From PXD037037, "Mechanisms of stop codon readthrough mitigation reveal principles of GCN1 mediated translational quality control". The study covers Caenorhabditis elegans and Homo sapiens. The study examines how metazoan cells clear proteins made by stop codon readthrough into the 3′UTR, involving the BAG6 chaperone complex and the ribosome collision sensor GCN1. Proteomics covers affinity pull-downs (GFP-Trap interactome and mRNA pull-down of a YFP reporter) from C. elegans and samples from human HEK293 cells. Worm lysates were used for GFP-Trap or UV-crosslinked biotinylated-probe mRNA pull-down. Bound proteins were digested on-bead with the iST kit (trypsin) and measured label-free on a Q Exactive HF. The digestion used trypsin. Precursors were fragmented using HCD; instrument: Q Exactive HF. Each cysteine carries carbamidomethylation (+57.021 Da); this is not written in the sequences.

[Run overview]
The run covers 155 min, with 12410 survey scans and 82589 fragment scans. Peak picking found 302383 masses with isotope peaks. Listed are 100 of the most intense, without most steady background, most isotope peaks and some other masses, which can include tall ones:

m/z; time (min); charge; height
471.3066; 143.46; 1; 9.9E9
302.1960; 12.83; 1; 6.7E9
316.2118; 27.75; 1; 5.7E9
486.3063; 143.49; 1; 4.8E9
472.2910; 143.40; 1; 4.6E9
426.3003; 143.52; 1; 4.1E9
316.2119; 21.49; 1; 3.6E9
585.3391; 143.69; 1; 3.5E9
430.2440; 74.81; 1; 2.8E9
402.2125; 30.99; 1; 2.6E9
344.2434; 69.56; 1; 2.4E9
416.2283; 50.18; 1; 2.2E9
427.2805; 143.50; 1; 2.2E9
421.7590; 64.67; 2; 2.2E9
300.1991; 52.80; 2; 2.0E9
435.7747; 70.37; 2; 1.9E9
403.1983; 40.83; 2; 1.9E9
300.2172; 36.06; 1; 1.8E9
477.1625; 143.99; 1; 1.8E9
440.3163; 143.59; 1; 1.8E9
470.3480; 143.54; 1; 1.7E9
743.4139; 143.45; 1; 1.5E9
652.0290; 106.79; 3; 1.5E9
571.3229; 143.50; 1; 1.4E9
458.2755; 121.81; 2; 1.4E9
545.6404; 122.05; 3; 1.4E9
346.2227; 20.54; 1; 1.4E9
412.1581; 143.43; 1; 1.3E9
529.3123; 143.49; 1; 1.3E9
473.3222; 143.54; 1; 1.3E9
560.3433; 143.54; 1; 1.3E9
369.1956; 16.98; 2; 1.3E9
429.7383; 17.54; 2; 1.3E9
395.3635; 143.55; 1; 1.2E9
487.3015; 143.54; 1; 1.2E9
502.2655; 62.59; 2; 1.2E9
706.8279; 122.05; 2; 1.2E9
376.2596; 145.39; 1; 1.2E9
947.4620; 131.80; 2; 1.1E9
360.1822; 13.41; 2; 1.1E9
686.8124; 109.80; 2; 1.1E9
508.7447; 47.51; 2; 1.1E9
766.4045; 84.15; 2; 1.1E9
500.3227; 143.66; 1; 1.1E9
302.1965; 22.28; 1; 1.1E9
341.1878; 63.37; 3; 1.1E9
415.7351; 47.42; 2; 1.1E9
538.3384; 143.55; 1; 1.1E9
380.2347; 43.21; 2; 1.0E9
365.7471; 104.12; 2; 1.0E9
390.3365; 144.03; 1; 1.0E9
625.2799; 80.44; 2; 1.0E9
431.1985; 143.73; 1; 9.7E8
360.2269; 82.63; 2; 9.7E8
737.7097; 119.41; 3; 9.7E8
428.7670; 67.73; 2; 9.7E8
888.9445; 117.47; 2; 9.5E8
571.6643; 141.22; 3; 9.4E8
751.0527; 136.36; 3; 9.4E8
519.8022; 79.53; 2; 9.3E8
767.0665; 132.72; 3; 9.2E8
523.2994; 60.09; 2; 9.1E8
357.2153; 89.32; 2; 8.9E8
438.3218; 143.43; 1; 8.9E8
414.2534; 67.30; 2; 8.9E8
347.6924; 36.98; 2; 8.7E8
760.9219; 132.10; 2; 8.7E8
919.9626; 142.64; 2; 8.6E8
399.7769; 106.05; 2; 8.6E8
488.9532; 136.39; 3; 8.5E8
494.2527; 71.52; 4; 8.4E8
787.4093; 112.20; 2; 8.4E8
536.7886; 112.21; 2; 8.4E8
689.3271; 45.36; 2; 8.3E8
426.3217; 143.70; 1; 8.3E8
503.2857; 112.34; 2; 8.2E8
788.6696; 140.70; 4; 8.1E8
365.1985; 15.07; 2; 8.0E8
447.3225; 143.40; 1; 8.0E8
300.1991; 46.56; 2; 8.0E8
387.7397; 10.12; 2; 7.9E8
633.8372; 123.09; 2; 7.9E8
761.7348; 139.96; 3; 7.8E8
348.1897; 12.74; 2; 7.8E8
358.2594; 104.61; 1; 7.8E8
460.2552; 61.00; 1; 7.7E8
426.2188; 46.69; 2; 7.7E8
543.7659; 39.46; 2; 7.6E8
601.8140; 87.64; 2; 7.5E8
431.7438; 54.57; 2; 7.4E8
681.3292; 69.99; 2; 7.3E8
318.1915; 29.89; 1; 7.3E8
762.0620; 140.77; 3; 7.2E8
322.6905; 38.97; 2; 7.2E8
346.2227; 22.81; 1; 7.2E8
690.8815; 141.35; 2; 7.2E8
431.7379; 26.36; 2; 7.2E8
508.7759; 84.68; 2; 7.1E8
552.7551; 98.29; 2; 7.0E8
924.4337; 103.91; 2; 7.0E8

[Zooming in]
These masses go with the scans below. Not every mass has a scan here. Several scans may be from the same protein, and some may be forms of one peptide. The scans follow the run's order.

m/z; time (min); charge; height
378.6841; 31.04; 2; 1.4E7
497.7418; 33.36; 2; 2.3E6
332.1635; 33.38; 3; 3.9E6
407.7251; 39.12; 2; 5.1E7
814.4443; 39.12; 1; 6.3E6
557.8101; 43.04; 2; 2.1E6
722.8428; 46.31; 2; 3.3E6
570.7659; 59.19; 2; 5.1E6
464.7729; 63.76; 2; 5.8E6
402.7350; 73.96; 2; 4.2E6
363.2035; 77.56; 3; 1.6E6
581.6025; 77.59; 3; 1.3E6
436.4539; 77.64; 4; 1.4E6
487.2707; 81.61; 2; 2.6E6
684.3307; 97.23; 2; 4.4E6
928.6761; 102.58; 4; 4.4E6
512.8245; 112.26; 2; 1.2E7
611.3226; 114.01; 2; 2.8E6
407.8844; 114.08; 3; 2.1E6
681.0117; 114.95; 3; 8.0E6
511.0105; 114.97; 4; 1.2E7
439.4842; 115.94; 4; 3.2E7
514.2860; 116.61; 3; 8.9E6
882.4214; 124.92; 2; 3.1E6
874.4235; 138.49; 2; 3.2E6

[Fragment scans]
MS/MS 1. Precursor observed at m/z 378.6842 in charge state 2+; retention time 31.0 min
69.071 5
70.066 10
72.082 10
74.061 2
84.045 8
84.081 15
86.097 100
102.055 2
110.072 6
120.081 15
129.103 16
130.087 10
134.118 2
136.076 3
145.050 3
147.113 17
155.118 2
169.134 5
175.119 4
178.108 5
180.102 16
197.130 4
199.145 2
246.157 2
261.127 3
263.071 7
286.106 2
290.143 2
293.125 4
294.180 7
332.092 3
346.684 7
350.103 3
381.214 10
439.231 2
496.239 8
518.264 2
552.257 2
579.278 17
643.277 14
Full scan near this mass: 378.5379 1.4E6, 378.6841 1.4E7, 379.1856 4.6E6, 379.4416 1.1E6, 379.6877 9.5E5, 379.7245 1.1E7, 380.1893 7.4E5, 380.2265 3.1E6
Likeliest peptide: unidentified

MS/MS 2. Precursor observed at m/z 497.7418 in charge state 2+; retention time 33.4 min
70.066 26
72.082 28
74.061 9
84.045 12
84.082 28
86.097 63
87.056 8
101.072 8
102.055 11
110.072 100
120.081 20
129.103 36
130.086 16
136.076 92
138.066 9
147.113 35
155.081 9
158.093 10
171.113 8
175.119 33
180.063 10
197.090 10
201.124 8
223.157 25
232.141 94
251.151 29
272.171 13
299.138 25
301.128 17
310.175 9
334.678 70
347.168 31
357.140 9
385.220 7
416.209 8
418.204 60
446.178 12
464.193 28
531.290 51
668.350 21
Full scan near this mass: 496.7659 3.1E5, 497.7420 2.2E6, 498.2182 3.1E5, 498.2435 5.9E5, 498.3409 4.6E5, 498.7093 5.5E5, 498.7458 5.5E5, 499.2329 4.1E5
Likeliest peptide: YYHLAN[Deamidated]GR
P(correct): 0.99
Alternative assignments: none close
Source protein: Alternative N-terminal open reading frame of ZYX-1 (azyx-1, A0A9J5HVW4)
Fragment assignments: imm. L/I (86.097); imm. H (110.072); imm. Y (136.076); y1-NH3 (158.093); y1 (175.119); internal HL-CO (223.157); y2 (232.141); internal HL (251.151); a2 (299.138); internal YH (301.128); y6^2+ (334.678); y3 (347.168); y7^2+ (416.209); y4 (418.204); b3-H2O (446.178); b3 (464.193); y5 (531.290); y6 (668.350)

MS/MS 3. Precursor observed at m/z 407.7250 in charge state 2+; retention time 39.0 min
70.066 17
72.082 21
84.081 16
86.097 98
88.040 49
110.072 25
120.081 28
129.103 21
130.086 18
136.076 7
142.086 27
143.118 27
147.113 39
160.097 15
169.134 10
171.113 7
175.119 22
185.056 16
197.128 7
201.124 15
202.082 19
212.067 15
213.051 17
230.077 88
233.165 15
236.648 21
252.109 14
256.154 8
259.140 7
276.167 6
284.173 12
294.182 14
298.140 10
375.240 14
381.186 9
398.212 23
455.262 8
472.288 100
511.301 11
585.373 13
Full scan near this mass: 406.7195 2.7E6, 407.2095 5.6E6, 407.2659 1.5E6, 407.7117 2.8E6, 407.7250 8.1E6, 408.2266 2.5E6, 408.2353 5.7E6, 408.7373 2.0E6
Likeliest peptide: DNLPVTR
P(correct): 0.90
Alternative assignments: none close
Source protein: NADH dehydrogenase [ubiquinone] iron-sulfur protein 4, mitochondrial (lpd-5, Q9N4L8)
Fragment assignments: imm. P (70.066); imm. V (72.082); imm. L/I (86.097); a1 (88.040); internal PV-CO (169.134); y1 (175.119); internal PV (197.128); internal VT (201.124); a2 (202.082); b2-H2O (212.067); b2-NH3 (213.051); b2 (230.077); y4^2+ (236.648); y2-NH3 (259.140); y2 (276.167); y4-NH3 (455.262); y4 (472.288); y5 (585.373)

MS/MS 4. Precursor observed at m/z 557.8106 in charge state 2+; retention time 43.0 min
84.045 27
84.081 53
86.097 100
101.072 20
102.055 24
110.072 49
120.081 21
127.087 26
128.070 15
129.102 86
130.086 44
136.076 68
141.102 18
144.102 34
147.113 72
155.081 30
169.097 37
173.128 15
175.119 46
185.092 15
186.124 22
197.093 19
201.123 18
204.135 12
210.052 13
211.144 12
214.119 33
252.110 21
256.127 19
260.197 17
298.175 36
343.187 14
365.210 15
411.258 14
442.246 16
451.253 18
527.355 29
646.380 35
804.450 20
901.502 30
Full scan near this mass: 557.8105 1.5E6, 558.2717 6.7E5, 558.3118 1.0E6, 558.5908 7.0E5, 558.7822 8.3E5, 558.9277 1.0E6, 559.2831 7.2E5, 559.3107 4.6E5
Likeliest peptide: VNPGTPSTTIK
P(correct): 0.99
Alternative assignments: none close
Source protein: TPX2 domain-containing protein (tpxl-1, G5EDE7)
Fragment assignments: imm. K-NH3 (84.081); imm. L/I (86.097); y1-H2O (129.102); y1-NH3 (130.086); y1 (147.113); a2 (186.124); b2-NH3 (197.093); b2 (214.119); internal PGT (256.127); y2 (260.197); y7-H2O^2+ (365.210); y9-H2O^2+ (442.246); y9^2+ (451.253); y6 (646.380); y8 (804.450); y9 (901.502)

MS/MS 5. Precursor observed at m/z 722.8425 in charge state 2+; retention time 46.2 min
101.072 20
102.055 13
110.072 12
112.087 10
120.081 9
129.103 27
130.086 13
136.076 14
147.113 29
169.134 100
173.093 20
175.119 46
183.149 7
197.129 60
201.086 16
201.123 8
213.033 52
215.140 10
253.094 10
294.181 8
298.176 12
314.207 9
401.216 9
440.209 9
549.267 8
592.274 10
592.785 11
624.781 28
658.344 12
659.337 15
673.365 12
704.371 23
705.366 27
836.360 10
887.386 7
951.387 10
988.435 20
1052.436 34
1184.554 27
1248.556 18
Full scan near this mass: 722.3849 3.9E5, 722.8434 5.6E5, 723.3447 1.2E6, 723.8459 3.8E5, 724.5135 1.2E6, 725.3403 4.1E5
Likeliest peptide: PVPVTDEEGM[Oxidation]AAGR
P(correct): 0.90
Alternative assignments: none close
Source protein: Probable N-acetylgalactosaminyltransferase 7 (gly-7, O61397)
Fragment assignments: imm. E (102.055); imm. R-NH3 (112.087); a2 (169.134); y1 (175.119); b2 (197.129); b3 (294.181); internal PVT (298.176); y12-CH4SO^2+ (592.785); y12^2+ (624.781); y8 (836.360); y9-CH4SO (887.386); y9 (951.387); y10-CH4SO (988.435); y10 (1052.436); y12-CH4SO (1184.554); y12 (1248.556)

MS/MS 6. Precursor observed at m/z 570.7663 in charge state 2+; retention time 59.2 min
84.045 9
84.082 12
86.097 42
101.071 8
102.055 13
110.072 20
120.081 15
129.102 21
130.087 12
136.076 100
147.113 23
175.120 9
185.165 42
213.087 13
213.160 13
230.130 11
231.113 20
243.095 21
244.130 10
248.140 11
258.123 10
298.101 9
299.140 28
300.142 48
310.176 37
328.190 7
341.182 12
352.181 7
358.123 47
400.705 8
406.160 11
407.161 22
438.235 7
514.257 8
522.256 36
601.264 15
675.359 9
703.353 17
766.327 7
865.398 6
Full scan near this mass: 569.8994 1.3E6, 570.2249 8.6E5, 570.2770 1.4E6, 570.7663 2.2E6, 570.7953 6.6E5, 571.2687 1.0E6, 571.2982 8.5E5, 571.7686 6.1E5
Likeliest peptide: QFVEDPDYK
P(correct): 0.99
Alternative assignments: none close
Source protein: Cleavage stimulation factor 50 kDa subunit (cpf-1, Q19864)
Fragment assignments: imm. E-H2O (84.045); imm. K-NH3 (84.082); a1 (101.071); imm. E (102.055); imm. F (120.081); y1-H2O (129.102); y1-NH3 (130.087); imm. Y (136.076); y1 (147.113); a2 (248.140); b2-H2O (258.123); y2 (310.176); y4 (522.256); b5-H2O (601.264); y6 (766.327); y7 (865.398)

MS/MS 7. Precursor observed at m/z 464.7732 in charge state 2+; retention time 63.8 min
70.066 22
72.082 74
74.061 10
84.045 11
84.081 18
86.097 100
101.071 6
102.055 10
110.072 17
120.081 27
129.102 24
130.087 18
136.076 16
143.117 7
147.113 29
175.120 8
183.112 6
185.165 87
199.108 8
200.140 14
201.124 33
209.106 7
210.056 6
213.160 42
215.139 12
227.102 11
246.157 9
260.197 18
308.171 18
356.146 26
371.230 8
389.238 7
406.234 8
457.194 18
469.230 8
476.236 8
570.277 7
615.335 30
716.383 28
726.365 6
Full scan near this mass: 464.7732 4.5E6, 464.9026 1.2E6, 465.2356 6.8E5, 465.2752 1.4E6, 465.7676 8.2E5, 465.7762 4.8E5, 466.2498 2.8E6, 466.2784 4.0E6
Likeliest peptide: VLTPEEIK
P(correct): 0.99
Alternative assignments: none close
Source protein: Uridine kinase (CELE_F19B6.1, H2L2A8)
Fragment assignments: imm. P (70.066); imm. V (72.082); imm. T (74.061); imm. E-H2O (84.045); imm. K-NH3 (84.081); imm. L/I (86.097); imm. E (102.055); y1-H2O (129.102); y1-NH3 (130.087); y1 (147.113); a2 (185.165); internal TP (199.108); b2 (213.160); internal LT (215.139); internal PE (227.102); y2 (260.197); y5^2+ (308.171); internal PEE (356.146); y3-H2O (371.230); y3 (389.238); y7-H2O^2+ (406.234); internal TPEE (457.194); internal PEEI (469.230); y5 (615.335); y6 (716.383)

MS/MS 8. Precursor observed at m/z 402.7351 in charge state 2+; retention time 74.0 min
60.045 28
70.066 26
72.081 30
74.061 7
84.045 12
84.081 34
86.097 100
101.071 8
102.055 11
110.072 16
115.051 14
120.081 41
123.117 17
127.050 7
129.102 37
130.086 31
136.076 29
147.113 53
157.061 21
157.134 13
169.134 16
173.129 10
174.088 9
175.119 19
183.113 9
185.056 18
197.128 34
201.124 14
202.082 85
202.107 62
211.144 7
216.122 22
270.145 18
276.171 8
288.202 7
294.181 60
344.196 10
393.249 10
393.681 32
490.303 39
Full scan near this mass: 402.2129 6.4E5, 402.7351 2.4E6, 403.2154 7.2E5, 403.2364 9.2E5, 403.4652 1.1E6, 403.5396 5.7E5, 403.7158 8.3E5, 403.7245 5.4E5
Likeliest peptide: SNLPVFK
P(correct): 0.99
Alternative assignments: none close
Source protein: Sorting nexin-3 (snx-3, Q9XW41)
Fragment assignments: a1 (60.045); imm. P (70.066); imm. V (72.081); imm. K-NH3 (84.081); imm. L/I (86.097); imm. F (120.081); y1-H2O (129.102); y1-NH3 (130.086); y1 (147.113); internal PV-CO (169.134); a2 (174.088); b2-NH3 (185.056); internal PV (197.128); b2 (202.082); internal LP (211.144); y2-H2O (276.171); y2 (294.181); internal PVF (344.196); y3 (393.249); y4 (490.303)

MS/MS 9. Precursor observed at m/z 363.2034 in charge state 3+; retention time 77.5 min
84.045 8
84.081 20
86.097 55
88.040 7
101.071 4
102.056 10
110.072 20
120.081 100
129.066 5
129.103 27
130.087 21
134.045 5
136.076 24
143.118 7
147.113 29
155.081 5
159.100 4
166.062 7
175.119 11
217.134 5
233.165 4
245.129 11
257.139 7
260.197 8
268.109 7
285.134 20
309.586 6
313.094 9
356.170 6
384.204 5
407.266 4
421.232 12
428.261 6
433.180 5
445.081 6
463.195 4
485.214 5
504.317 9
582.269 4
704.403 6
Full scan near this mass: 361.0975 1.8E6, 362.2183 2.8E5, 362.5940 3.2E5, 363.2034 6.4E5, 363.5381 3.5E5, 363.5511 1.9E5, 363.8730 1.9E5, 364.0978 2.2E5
Likeliest peptide: VFHAEPFIK
P(correct): 0.99
Alternative assignments: none close
Source protein: ubiquitinyl hydrolase 1 (cyld-1, Q7JMS4)
Fragment assignments: imm. E-H2O (84.045); imm. K-NH3 (84.081); imm. L/I (86.097); imm. E (102.056); imm. H (110.072); imm. F (120.081); y1-H2O (129.103); y1-NH3 (130.087); y1 (147.113); internal PF-CO (217.134); internal PF (245.129); internal FH-CO (257.139); y2 (260.197); internal FH (285.134); internal FHA (356.170); b3 (384.204); y3 (407.266); y7^2+ (421.232); internal FHAE (485.214); y4 (504.317); y6 (704.403)

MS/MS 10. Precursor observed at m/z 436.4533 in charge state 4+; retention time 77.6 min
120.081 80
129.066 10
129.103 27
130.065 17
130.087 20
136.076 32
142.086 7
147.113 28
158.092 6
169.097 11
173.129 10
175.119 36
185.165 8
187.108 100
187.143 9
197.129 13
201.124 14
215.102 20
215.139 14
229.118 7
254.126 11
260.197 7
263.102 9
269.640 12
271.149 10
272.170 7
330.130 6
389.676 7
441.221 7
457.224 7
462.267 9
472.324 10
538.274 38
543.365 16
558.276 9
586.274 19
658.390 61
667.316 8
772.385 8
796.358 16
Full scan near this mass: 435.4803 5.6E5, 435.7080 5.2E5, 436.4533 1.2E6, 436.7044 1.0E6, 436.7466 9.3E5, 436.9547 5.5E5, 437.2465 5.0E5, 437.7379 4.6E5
Likeliest peptide: NRWEFDVEEPHER
P(correct): 0.99
Alternative assignments: none close
Source protein: NADH dehydrogenase [ubiquinone] iron-sulfur protein 4, mitochondrial (lpd-5, Q9N4L8)
Fragment assignments: imm. F (120.081); y1-NH3 (158.092); y1 (175.119); b3^2+ (229.118); b2-NH3 (254.126); y4^2+ (269.640); b2 (271.149); y6-H2O^2+ (389.676); y3 (441.221); y4 (538.274); a4 (558.276); b4 (586.274); y5 (667.316); y6 (796.358)

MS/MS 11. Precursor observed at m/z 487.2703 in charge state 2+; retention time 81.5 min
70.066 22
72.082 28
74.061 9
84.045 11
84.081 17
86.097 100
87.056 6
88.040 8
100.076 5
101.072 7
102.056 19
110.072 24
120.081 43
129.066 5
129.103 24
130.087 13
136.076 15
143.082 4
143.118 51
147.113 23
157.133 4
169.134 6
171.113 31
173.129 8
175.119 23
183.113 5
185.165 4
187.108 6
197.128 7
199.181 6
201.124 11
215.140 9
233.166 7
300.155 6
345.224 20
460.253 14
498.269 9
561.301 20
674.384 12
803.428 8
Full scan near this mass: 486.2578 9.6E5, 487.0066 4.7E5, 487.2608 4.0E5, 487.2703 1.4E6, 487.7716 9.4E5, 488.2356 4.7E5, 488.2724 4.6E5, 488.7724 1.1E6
Likeliest peptide: GLELTN[Deamidated]GIR
P(correct): 0.98
Alternative assignments: none close
Source protein: Insulin-degrading enzyme (CELE_F44E7.4, O16249)
Fragment assignments: imm. T (74.061); imm. E-H2O (84.045); imm. L/I (86.097); imm. E (102.056); a2 (143.118); b2 (171.113); y1 (175.119); internal LT-H2O (197.128); internal LT (215.140); b3 (300.155); y3 (345.224); y4 (460.253); y5 (561.301); y6 (674.384); y7 (803.428)

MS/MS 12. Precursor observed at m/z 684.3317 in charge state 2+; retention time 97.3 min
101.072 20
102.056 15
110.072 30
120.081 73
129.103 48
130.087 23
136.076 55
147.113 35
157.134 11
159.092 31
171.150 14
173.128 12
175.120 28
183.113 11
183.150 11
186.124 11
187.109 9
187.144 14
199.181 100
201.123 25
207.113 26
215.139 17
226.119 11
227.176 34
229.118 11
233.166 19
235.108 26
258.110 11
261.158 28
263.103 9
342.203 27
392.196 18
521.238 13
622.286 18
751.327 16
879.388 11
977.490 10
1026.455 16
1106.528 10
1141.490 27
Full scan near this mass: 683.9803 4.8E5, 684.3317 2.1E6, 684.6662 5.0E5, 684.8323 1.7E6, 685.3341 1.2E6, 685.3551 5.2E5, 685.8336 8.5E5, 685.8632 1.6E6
Likeliest peptide: LLDFQETEMNK
P(correct): 0.99
Alternative assignments: none close
Source protein: Protein F37C4.5 (CELE_ZK1055.6, H2KZM0)
Fragment assignments: imm. Q (101.072); imm. E (102.056); imm. F (120.081); y1-H2O (129.103); y1-NH3 (130.087); y1 (147.113); a2 (199.181); internal LD-CO (201.123); b2 (227.176); internal LD (229.118); internal DF-CO (235.108); internal QE (258.110); y2 (261.158); internal DF (263.103); b3 (342.203); y3 (392.196); y4 (521.238); y5 (622.286); y6 (751.327); y7 (879.388); y8 (1026.455); y9 (1141.490)

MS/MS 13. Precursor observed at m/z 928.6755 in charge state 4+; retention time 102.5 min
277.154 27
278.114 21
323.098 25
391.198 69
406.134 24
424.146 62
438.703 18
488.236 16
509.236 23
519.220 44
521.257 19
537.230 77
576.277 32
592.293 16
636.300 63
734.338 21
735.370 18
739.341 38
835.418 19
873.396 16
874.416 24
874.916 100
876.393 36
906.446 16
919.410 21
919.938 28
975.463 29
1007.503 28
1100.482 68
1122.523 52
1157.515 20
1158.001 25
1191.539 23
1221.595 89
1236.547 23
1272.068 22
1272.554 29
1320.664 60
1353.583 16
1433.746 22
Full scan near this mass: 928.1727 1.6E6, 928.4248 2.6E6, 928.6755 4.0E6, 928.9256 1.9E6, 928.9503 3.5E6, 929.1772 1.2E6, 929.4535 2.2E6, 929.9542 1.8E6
Likeliest peptide: LYNIETAQAYASANPDDQHTESVTDVHYSENAR with an M+2 precursor
P(correct): 0.90
Alternative assignments: none close
Source protein: Cleavage stimulation factor 50 kDa subunit (cpf-1, Q19864)
Fragment assignments: b2 (277.154); internal YN (278.114); b3 (391.198); y7^2+ (438.703); y8^2+ (488.236); y9-NH3^2+ (537.230); y5 (576.277); y6 (739.341); y7 (876.393); y8 (975.463); y19^2+ (1100.482); y20^2+ (1157.515); b21-H2O^2+ (1158.001); y10 (1191.539); b11-NH3 (1221.595); y22^2+ (1236.547); y23^2+ (1272.068); y24^2+ (1353.583)

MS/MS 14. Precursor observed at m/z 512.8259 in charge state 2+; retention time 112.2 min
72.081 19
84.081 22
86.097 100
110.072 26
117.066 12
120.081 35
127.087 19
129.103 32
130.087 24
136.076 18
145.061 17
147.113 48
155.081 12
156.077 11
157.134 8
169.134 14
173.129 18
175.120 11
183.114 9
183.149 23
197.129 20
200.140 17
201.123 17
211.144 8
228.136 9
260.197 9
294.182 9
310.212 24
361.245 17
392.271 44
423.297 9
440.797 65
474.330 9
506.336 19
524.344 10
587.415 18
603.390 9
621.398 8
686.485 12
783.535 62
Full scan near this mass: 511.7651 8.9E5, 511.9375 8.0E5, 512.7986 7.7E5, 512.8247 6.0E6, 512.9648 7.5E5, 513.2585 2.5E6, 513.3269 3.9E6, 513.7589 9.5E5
Likeliest peptide: SGPPVLLTIK
P(correct): 0.99
Alternative assignments: none close
Source protein: Protein F37C4.5 (CELE_ZK1055.6, H2KZM0)
Fragment assignments: imm. V (72.081); imm. K-NH3 (84.081); imm. L/I (86.097); a2 (117.066); internal GP-CO (127.087); y1-H2O (129.103); y1-NH3 (130.087); b2 (145.061); y1 (147.113); internal GP (155.081); internal PV-CO (169.134); internal PV (197.129); y2 (260.197); internal PPV (294.182); internal PVL (310.212); y3 (361.245); y7^2+ (392.271); internal PVLL (423.297); y8^2+ (440.797); y4 (474.330); internal PVLLT (524.344); y5 (587.415); internal PPVLLT (621.398); y6 (686.485); y7 (783.535)

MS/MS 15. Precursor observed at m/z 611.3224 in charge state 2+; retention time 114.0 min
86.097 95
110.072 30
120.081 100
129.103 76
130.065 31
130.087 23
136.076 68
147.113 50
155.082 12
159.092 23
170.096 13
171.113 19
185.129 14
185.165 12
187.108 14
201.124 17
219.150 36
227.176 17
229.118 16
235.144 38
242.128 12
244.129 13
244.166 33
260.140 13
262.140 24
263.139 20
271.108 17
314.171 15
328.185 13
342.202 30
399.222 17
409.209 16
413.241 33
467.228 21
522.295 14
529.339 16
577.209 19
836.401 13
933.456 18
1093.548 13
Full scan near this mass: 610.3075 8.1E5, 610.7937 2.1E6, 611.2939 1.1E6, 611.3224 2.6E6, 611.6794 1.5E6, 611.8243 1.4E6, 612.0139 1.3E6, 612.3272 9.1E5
Likeliest peptide: KDDVLELFDK
P(correct): 0.99
Alternative assignments: none close
Source protein: Insulin-degrading enzyme (CELE_F44E7.4, O16249)
Fragment assignments: imm. L/I (86.097); imm. F (120.081); y1-H2O (129.103); y1-NH3 (130.087); y1 (147.113); b2 (244.129); y2 (262.140); internal DVL (328.185); internal VLE (342.202); y3 (409.209); y4 (522.295); y9 (1093.548)

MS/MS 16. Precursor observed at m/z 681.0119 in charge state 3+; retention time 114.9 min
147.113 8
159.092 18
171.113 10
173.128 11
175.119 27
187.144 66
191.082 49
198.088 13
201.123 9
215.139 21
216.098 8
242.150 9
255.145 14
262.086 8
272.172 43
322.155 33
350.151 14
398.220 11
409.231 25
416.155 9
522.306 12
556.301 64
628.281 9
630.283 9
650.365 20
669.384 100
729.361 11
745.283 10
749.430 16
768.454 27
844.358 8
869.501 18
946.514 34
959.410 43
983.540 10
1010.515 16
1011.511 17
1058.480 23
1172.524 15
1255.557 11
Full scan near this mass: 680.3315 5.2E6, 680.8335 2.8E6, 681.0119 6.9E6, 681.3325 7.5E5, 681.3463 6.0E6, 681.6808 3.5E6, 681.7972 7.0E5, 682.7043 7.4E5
Likeliest peptide: TLYDHVDDVNTVIFHPR
P(correct): 0.99
Alternative assignments: none close
Source protein: Cleavage stimulation factor 50 kDa subunit (cpf-1, Q19864)
Fragment assignments: internal TV-CO (173.128); y1 (175.119); a2 (187.144); internal NT-H2O (198.088); internal TV (201.123); b2 (215.139); internal NT (216.098); y2-NH3 (255.145); y2 (272.172); internal IFH (398.220); y3 (409.231); internal YDH (416.155); y4 (556.301); b11-H2O^2+ (628.281); b5 (630.283); y5 (669.384); b6 (729.361); y6 (768.454); y7 (869.501); b8 (959.410); y8 (983.540); b9 (1058.480); b10 (1172.524); b11-H2O (1255.557)
Further peaks fit a co-eluting peptide: YWNM[Oxidation]VQAYLR [z=2] - b2 (350.151); y4 (522.306); y5 (650.365); y6 (749.430); y8 (1010.515)

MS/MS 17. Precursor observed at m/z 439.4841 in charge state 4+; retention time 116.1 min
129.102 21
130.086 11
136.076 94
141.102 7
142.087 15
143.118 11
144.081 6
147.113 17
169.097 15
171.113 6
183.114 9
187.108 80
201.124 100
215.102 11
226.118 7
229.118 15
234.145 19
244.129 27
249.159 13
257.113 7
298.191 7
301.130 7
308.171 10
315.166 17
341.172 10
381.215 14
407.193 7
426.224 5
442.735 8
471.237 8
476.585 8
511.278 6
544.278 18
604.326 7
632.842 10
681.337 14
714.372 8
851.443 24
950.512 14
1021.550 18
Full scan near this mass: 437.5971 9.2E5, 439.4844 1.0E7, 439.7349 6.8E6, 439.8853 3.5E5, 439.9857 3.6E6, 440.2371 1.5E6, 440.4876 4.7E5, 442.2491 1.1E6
Likeliest peptide: KSYDLTPVDKFWQK
P(correct): 0.45
Alternative assignments: none close
Source protein: Sec1 family domain-containing protein 1 (SCFD1, Q8WVM8, Homo sapiens), if the peptide is right
Fragment assignments: y1-H2O (129.102); y1-NH3 (130.086); imm. Y (136.076); y1 (147.113); y6^2+ (426.224); y6 (851.443); y7 (950.512)

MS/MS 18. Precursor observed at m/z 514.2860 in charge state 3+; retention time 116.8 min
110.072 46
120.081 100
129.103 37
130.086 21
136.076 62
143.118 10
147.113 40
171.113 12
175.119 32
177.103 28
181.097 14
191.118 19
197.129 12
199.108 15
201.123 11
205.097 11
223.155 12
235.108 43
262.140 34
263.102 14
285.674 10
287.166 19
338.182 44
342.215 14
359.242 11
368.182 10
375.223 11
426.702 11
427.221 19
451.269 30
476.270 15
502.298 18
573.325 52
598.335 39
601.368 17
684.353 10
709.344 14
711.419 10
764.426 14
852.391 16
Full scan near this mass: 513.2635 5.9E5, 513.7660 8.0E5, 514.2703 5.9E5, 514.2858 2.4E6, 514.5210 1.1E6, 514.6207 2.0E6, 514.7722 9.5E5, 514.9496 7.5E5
Likeliest peptide: SLHIFLQEPTIDK
P(correct): 0.99
Alternative assignments: none close
Source protein: Sorting nexin-3 (snx-3, Q9XW41)
Fragment assignments: imm. H (110.072); imm. F (120.081); y1-H2O (129.103); y1-NH3 (130.086); y1 (147.113); internal PT-CO (171.113); internal PT-H2O (181.097); internal PT (199.108); b2 (201.123); y2 (262.140); y5^2+ (287.166); b3 (338.182); y3 (375.223); internal PTID (427.221); b4 (451.269); y4 (476.270); y5 (573.325); b5 (598.335); y6-H2O (684.353); b6 (711.419)

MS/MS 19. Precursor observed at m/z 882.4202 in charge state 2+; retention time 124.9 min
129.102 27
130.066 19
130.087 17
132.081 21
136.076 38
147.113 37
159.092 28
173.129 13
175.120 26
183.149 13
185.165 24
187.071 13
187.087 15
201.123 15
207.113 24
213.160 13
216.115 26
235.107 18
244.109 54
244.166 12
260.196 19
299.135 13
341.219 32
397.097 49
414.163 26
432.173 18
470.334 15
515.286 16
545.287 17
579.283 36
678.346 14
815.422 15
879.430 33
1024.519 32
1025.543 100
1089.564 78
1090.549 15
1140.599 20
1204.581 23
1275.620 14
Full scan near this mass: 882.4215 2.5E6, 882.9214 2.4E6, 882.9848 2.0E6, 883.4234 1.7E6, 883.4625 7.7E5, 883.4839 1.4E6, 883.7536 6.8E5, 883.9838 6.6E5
Likeliest peptide: GWSGTADPLSNVGM[Oxidation]DLK
P(correct): 0.99
Alternative assignments: none close
Source protein: NADH dehydrogenase [ubiquinone] iron-sulfur protein 4, mitochondrial (lpd-5, Q9N4L8)
Fragment assignments: y1-H2O (129.102); y1-NH3 (130.087); y1 (147.113); imm. W (159.092); a2 (216.115); b2 (244.109); y2 (260.196); y5-CH4SO (515.286); y10^2+ (545.287); y5 (579.283); y6 (678.346); y8-CH4SO (815.422); y8 (879.430); y10 (1089.564); y11-CH4SO (1140.599); y11 (1204.581); y12 (1275.620)

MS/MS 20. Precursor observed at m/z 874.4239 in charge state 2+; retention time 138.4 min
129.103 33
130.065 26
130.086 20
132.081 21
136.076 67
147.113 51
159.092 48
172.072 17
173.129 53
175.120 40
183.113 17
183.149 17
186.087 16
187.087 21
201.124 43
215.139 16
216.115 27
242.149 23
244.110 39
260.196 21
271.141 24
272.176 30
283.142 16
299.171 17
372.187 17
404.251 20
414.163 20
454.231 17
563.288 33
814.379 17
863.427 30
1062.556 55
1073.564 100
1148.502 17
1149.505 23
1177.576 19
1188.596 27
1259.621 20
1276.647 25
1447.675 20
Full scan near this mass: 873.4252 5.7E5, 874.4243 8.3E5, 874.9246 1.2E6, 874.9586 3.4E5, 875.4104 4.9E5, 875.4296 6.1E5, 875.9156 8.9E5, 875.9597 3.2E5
Compared with scan 19, the neutral mass is about 15.99 Da lighter. Shared peaks include scan 19's b2, y1 and y2. Moved by the same mass: that scan's y5 to 563.288, y8 to 863.427, y10 to 1073.564, y11 to 1188.596, y12 to 1259.621.
Likeliest peptide: GWSGTADPLSNVGMDLK
P(correct): 0.99
Alternative assignments: none close
Source protein: NADH dehydrogenase [ubiquinone] iron-sulfur protein 4, mitochondrial (lpd-5, Q9N4L8)
Fragment assignments: y1-H2O (129.103); y1-NH3 (130.086); y1 (147.113); imm. W (159.092); a2 (216.115); b2 (244.110); y2 (260.196); internal NVG (271.141); y5 (563.288); y8 (863.427); y10 (1073.564); y11 (1188.596); y12 (1259.621)

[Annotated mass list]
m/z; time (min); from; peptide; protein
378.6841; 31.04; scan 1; unassigned; -
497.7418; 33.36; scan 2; YYHLAN[Deamidated]GR; azyx-1
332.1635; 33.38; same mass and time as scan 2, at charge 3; YYHLAN[Deamidated]GR; azyx-1
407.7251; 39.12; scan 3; DNLPVTR; lpd-5
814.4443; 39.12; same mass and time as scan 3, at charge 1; DNLPVTR; lpd-5
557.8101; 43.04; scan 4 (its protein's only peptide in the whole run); VNPGTPSTTIK; tpxl-1 (rests on one peptide)
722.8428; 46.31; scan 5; PVPVTDEEGM[Oxidation]AAGR; gly-7
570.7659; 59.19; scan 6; QFVEDPDYK; cpf-1
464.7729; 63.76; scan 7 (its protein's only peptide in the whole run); VLTPEEIK; Uridine kinase (H2L2A8) (rests on one peptide)
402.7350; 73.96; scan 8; SNLPVFK; snx-3
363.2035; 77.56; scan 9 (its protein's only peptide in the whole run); VFHAEPFIK; cyld-1 (rests on one peptide)
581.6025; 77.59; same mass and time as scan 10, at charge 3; NRWEFDVEEPHER; lpd-5
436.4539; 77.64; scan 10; NRWEFDVEEPHER; lpd-5
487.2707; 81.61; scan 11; GLELTN[Deamidated]GIR; Insulin-degrading enzyme (O16249)
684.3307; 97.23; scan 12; LLDFQETEMNK; Protein F37C4.5 (H2KZM0)
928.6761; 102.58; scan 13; LYNIETAQAYASANPDDQHTESVTDVHYSENAR with an M+2 precursor; cpf-1
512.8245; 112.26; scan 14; SGPPVLLTIK; Protein F37C4.5 (H2KZM0)
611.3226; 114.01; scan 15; KDDVLELFDK; Insulin-degrading enzyme (O16249)
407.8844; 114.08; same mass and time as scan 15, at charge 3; KDDVLELFDK; Insulin-degrading enzyme (O16249)
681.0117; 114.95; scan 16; TLYDHVDDVNTVIFHPR; cpf-1
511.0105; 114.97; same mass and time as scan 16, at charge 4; TLYDHVDDVNTVIFHPR; cpf-1
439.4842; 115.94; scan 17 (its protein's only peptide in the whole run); KSYDLTPVDKFWQK (only a guess); SCFD1, if the peptide is right (rests on one peptide)
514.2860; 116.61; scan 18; SLHIFLQEPTIDK; snx-3
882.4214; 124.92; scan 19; GWSGTADPLSNVGM[Oxidation]DLK; lpd-5
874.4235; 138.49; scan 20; GWSGTADPLSNVGMDLK; lpd-5

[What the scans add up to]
- Scans 3, 10, 19 and 20: 3 peptides of NADH dehydrogenase [ubiquinone] iron-sulfur protein 4, mitochondrial (lpd-5, Q9N4L8). These scans cover residues 25-31, 112-128 and 142-154 of its 176 residues.
- Scans 6, 13 and 16: 3 peptides of Cleavage stimulation factor 50 kDa subunit (cpf-1, Q19864). These scans cover residues 57-65, 165-181 and 240-272 of its 430 residues.
- Scans 8 and 18: 2 peptides of Sorting nexin-3 (snx-3, Q9XW41). These scans cover residues 55-61 and 140-152 of its 162 residues.
- Scans 11 and 15: 2 peptides of Insulin-degrading enzyme (CELE_F44E7.4, O16249). These scans cover residues 87-95 and 975-984 of its 1067 residues.
- Scans 12 and 14: 2 peptides of Protein F37C4.5 (CELE_ZK1055.6, H2KZM0). These scans cover residues 150-160 and 472-481 of its 564 residues.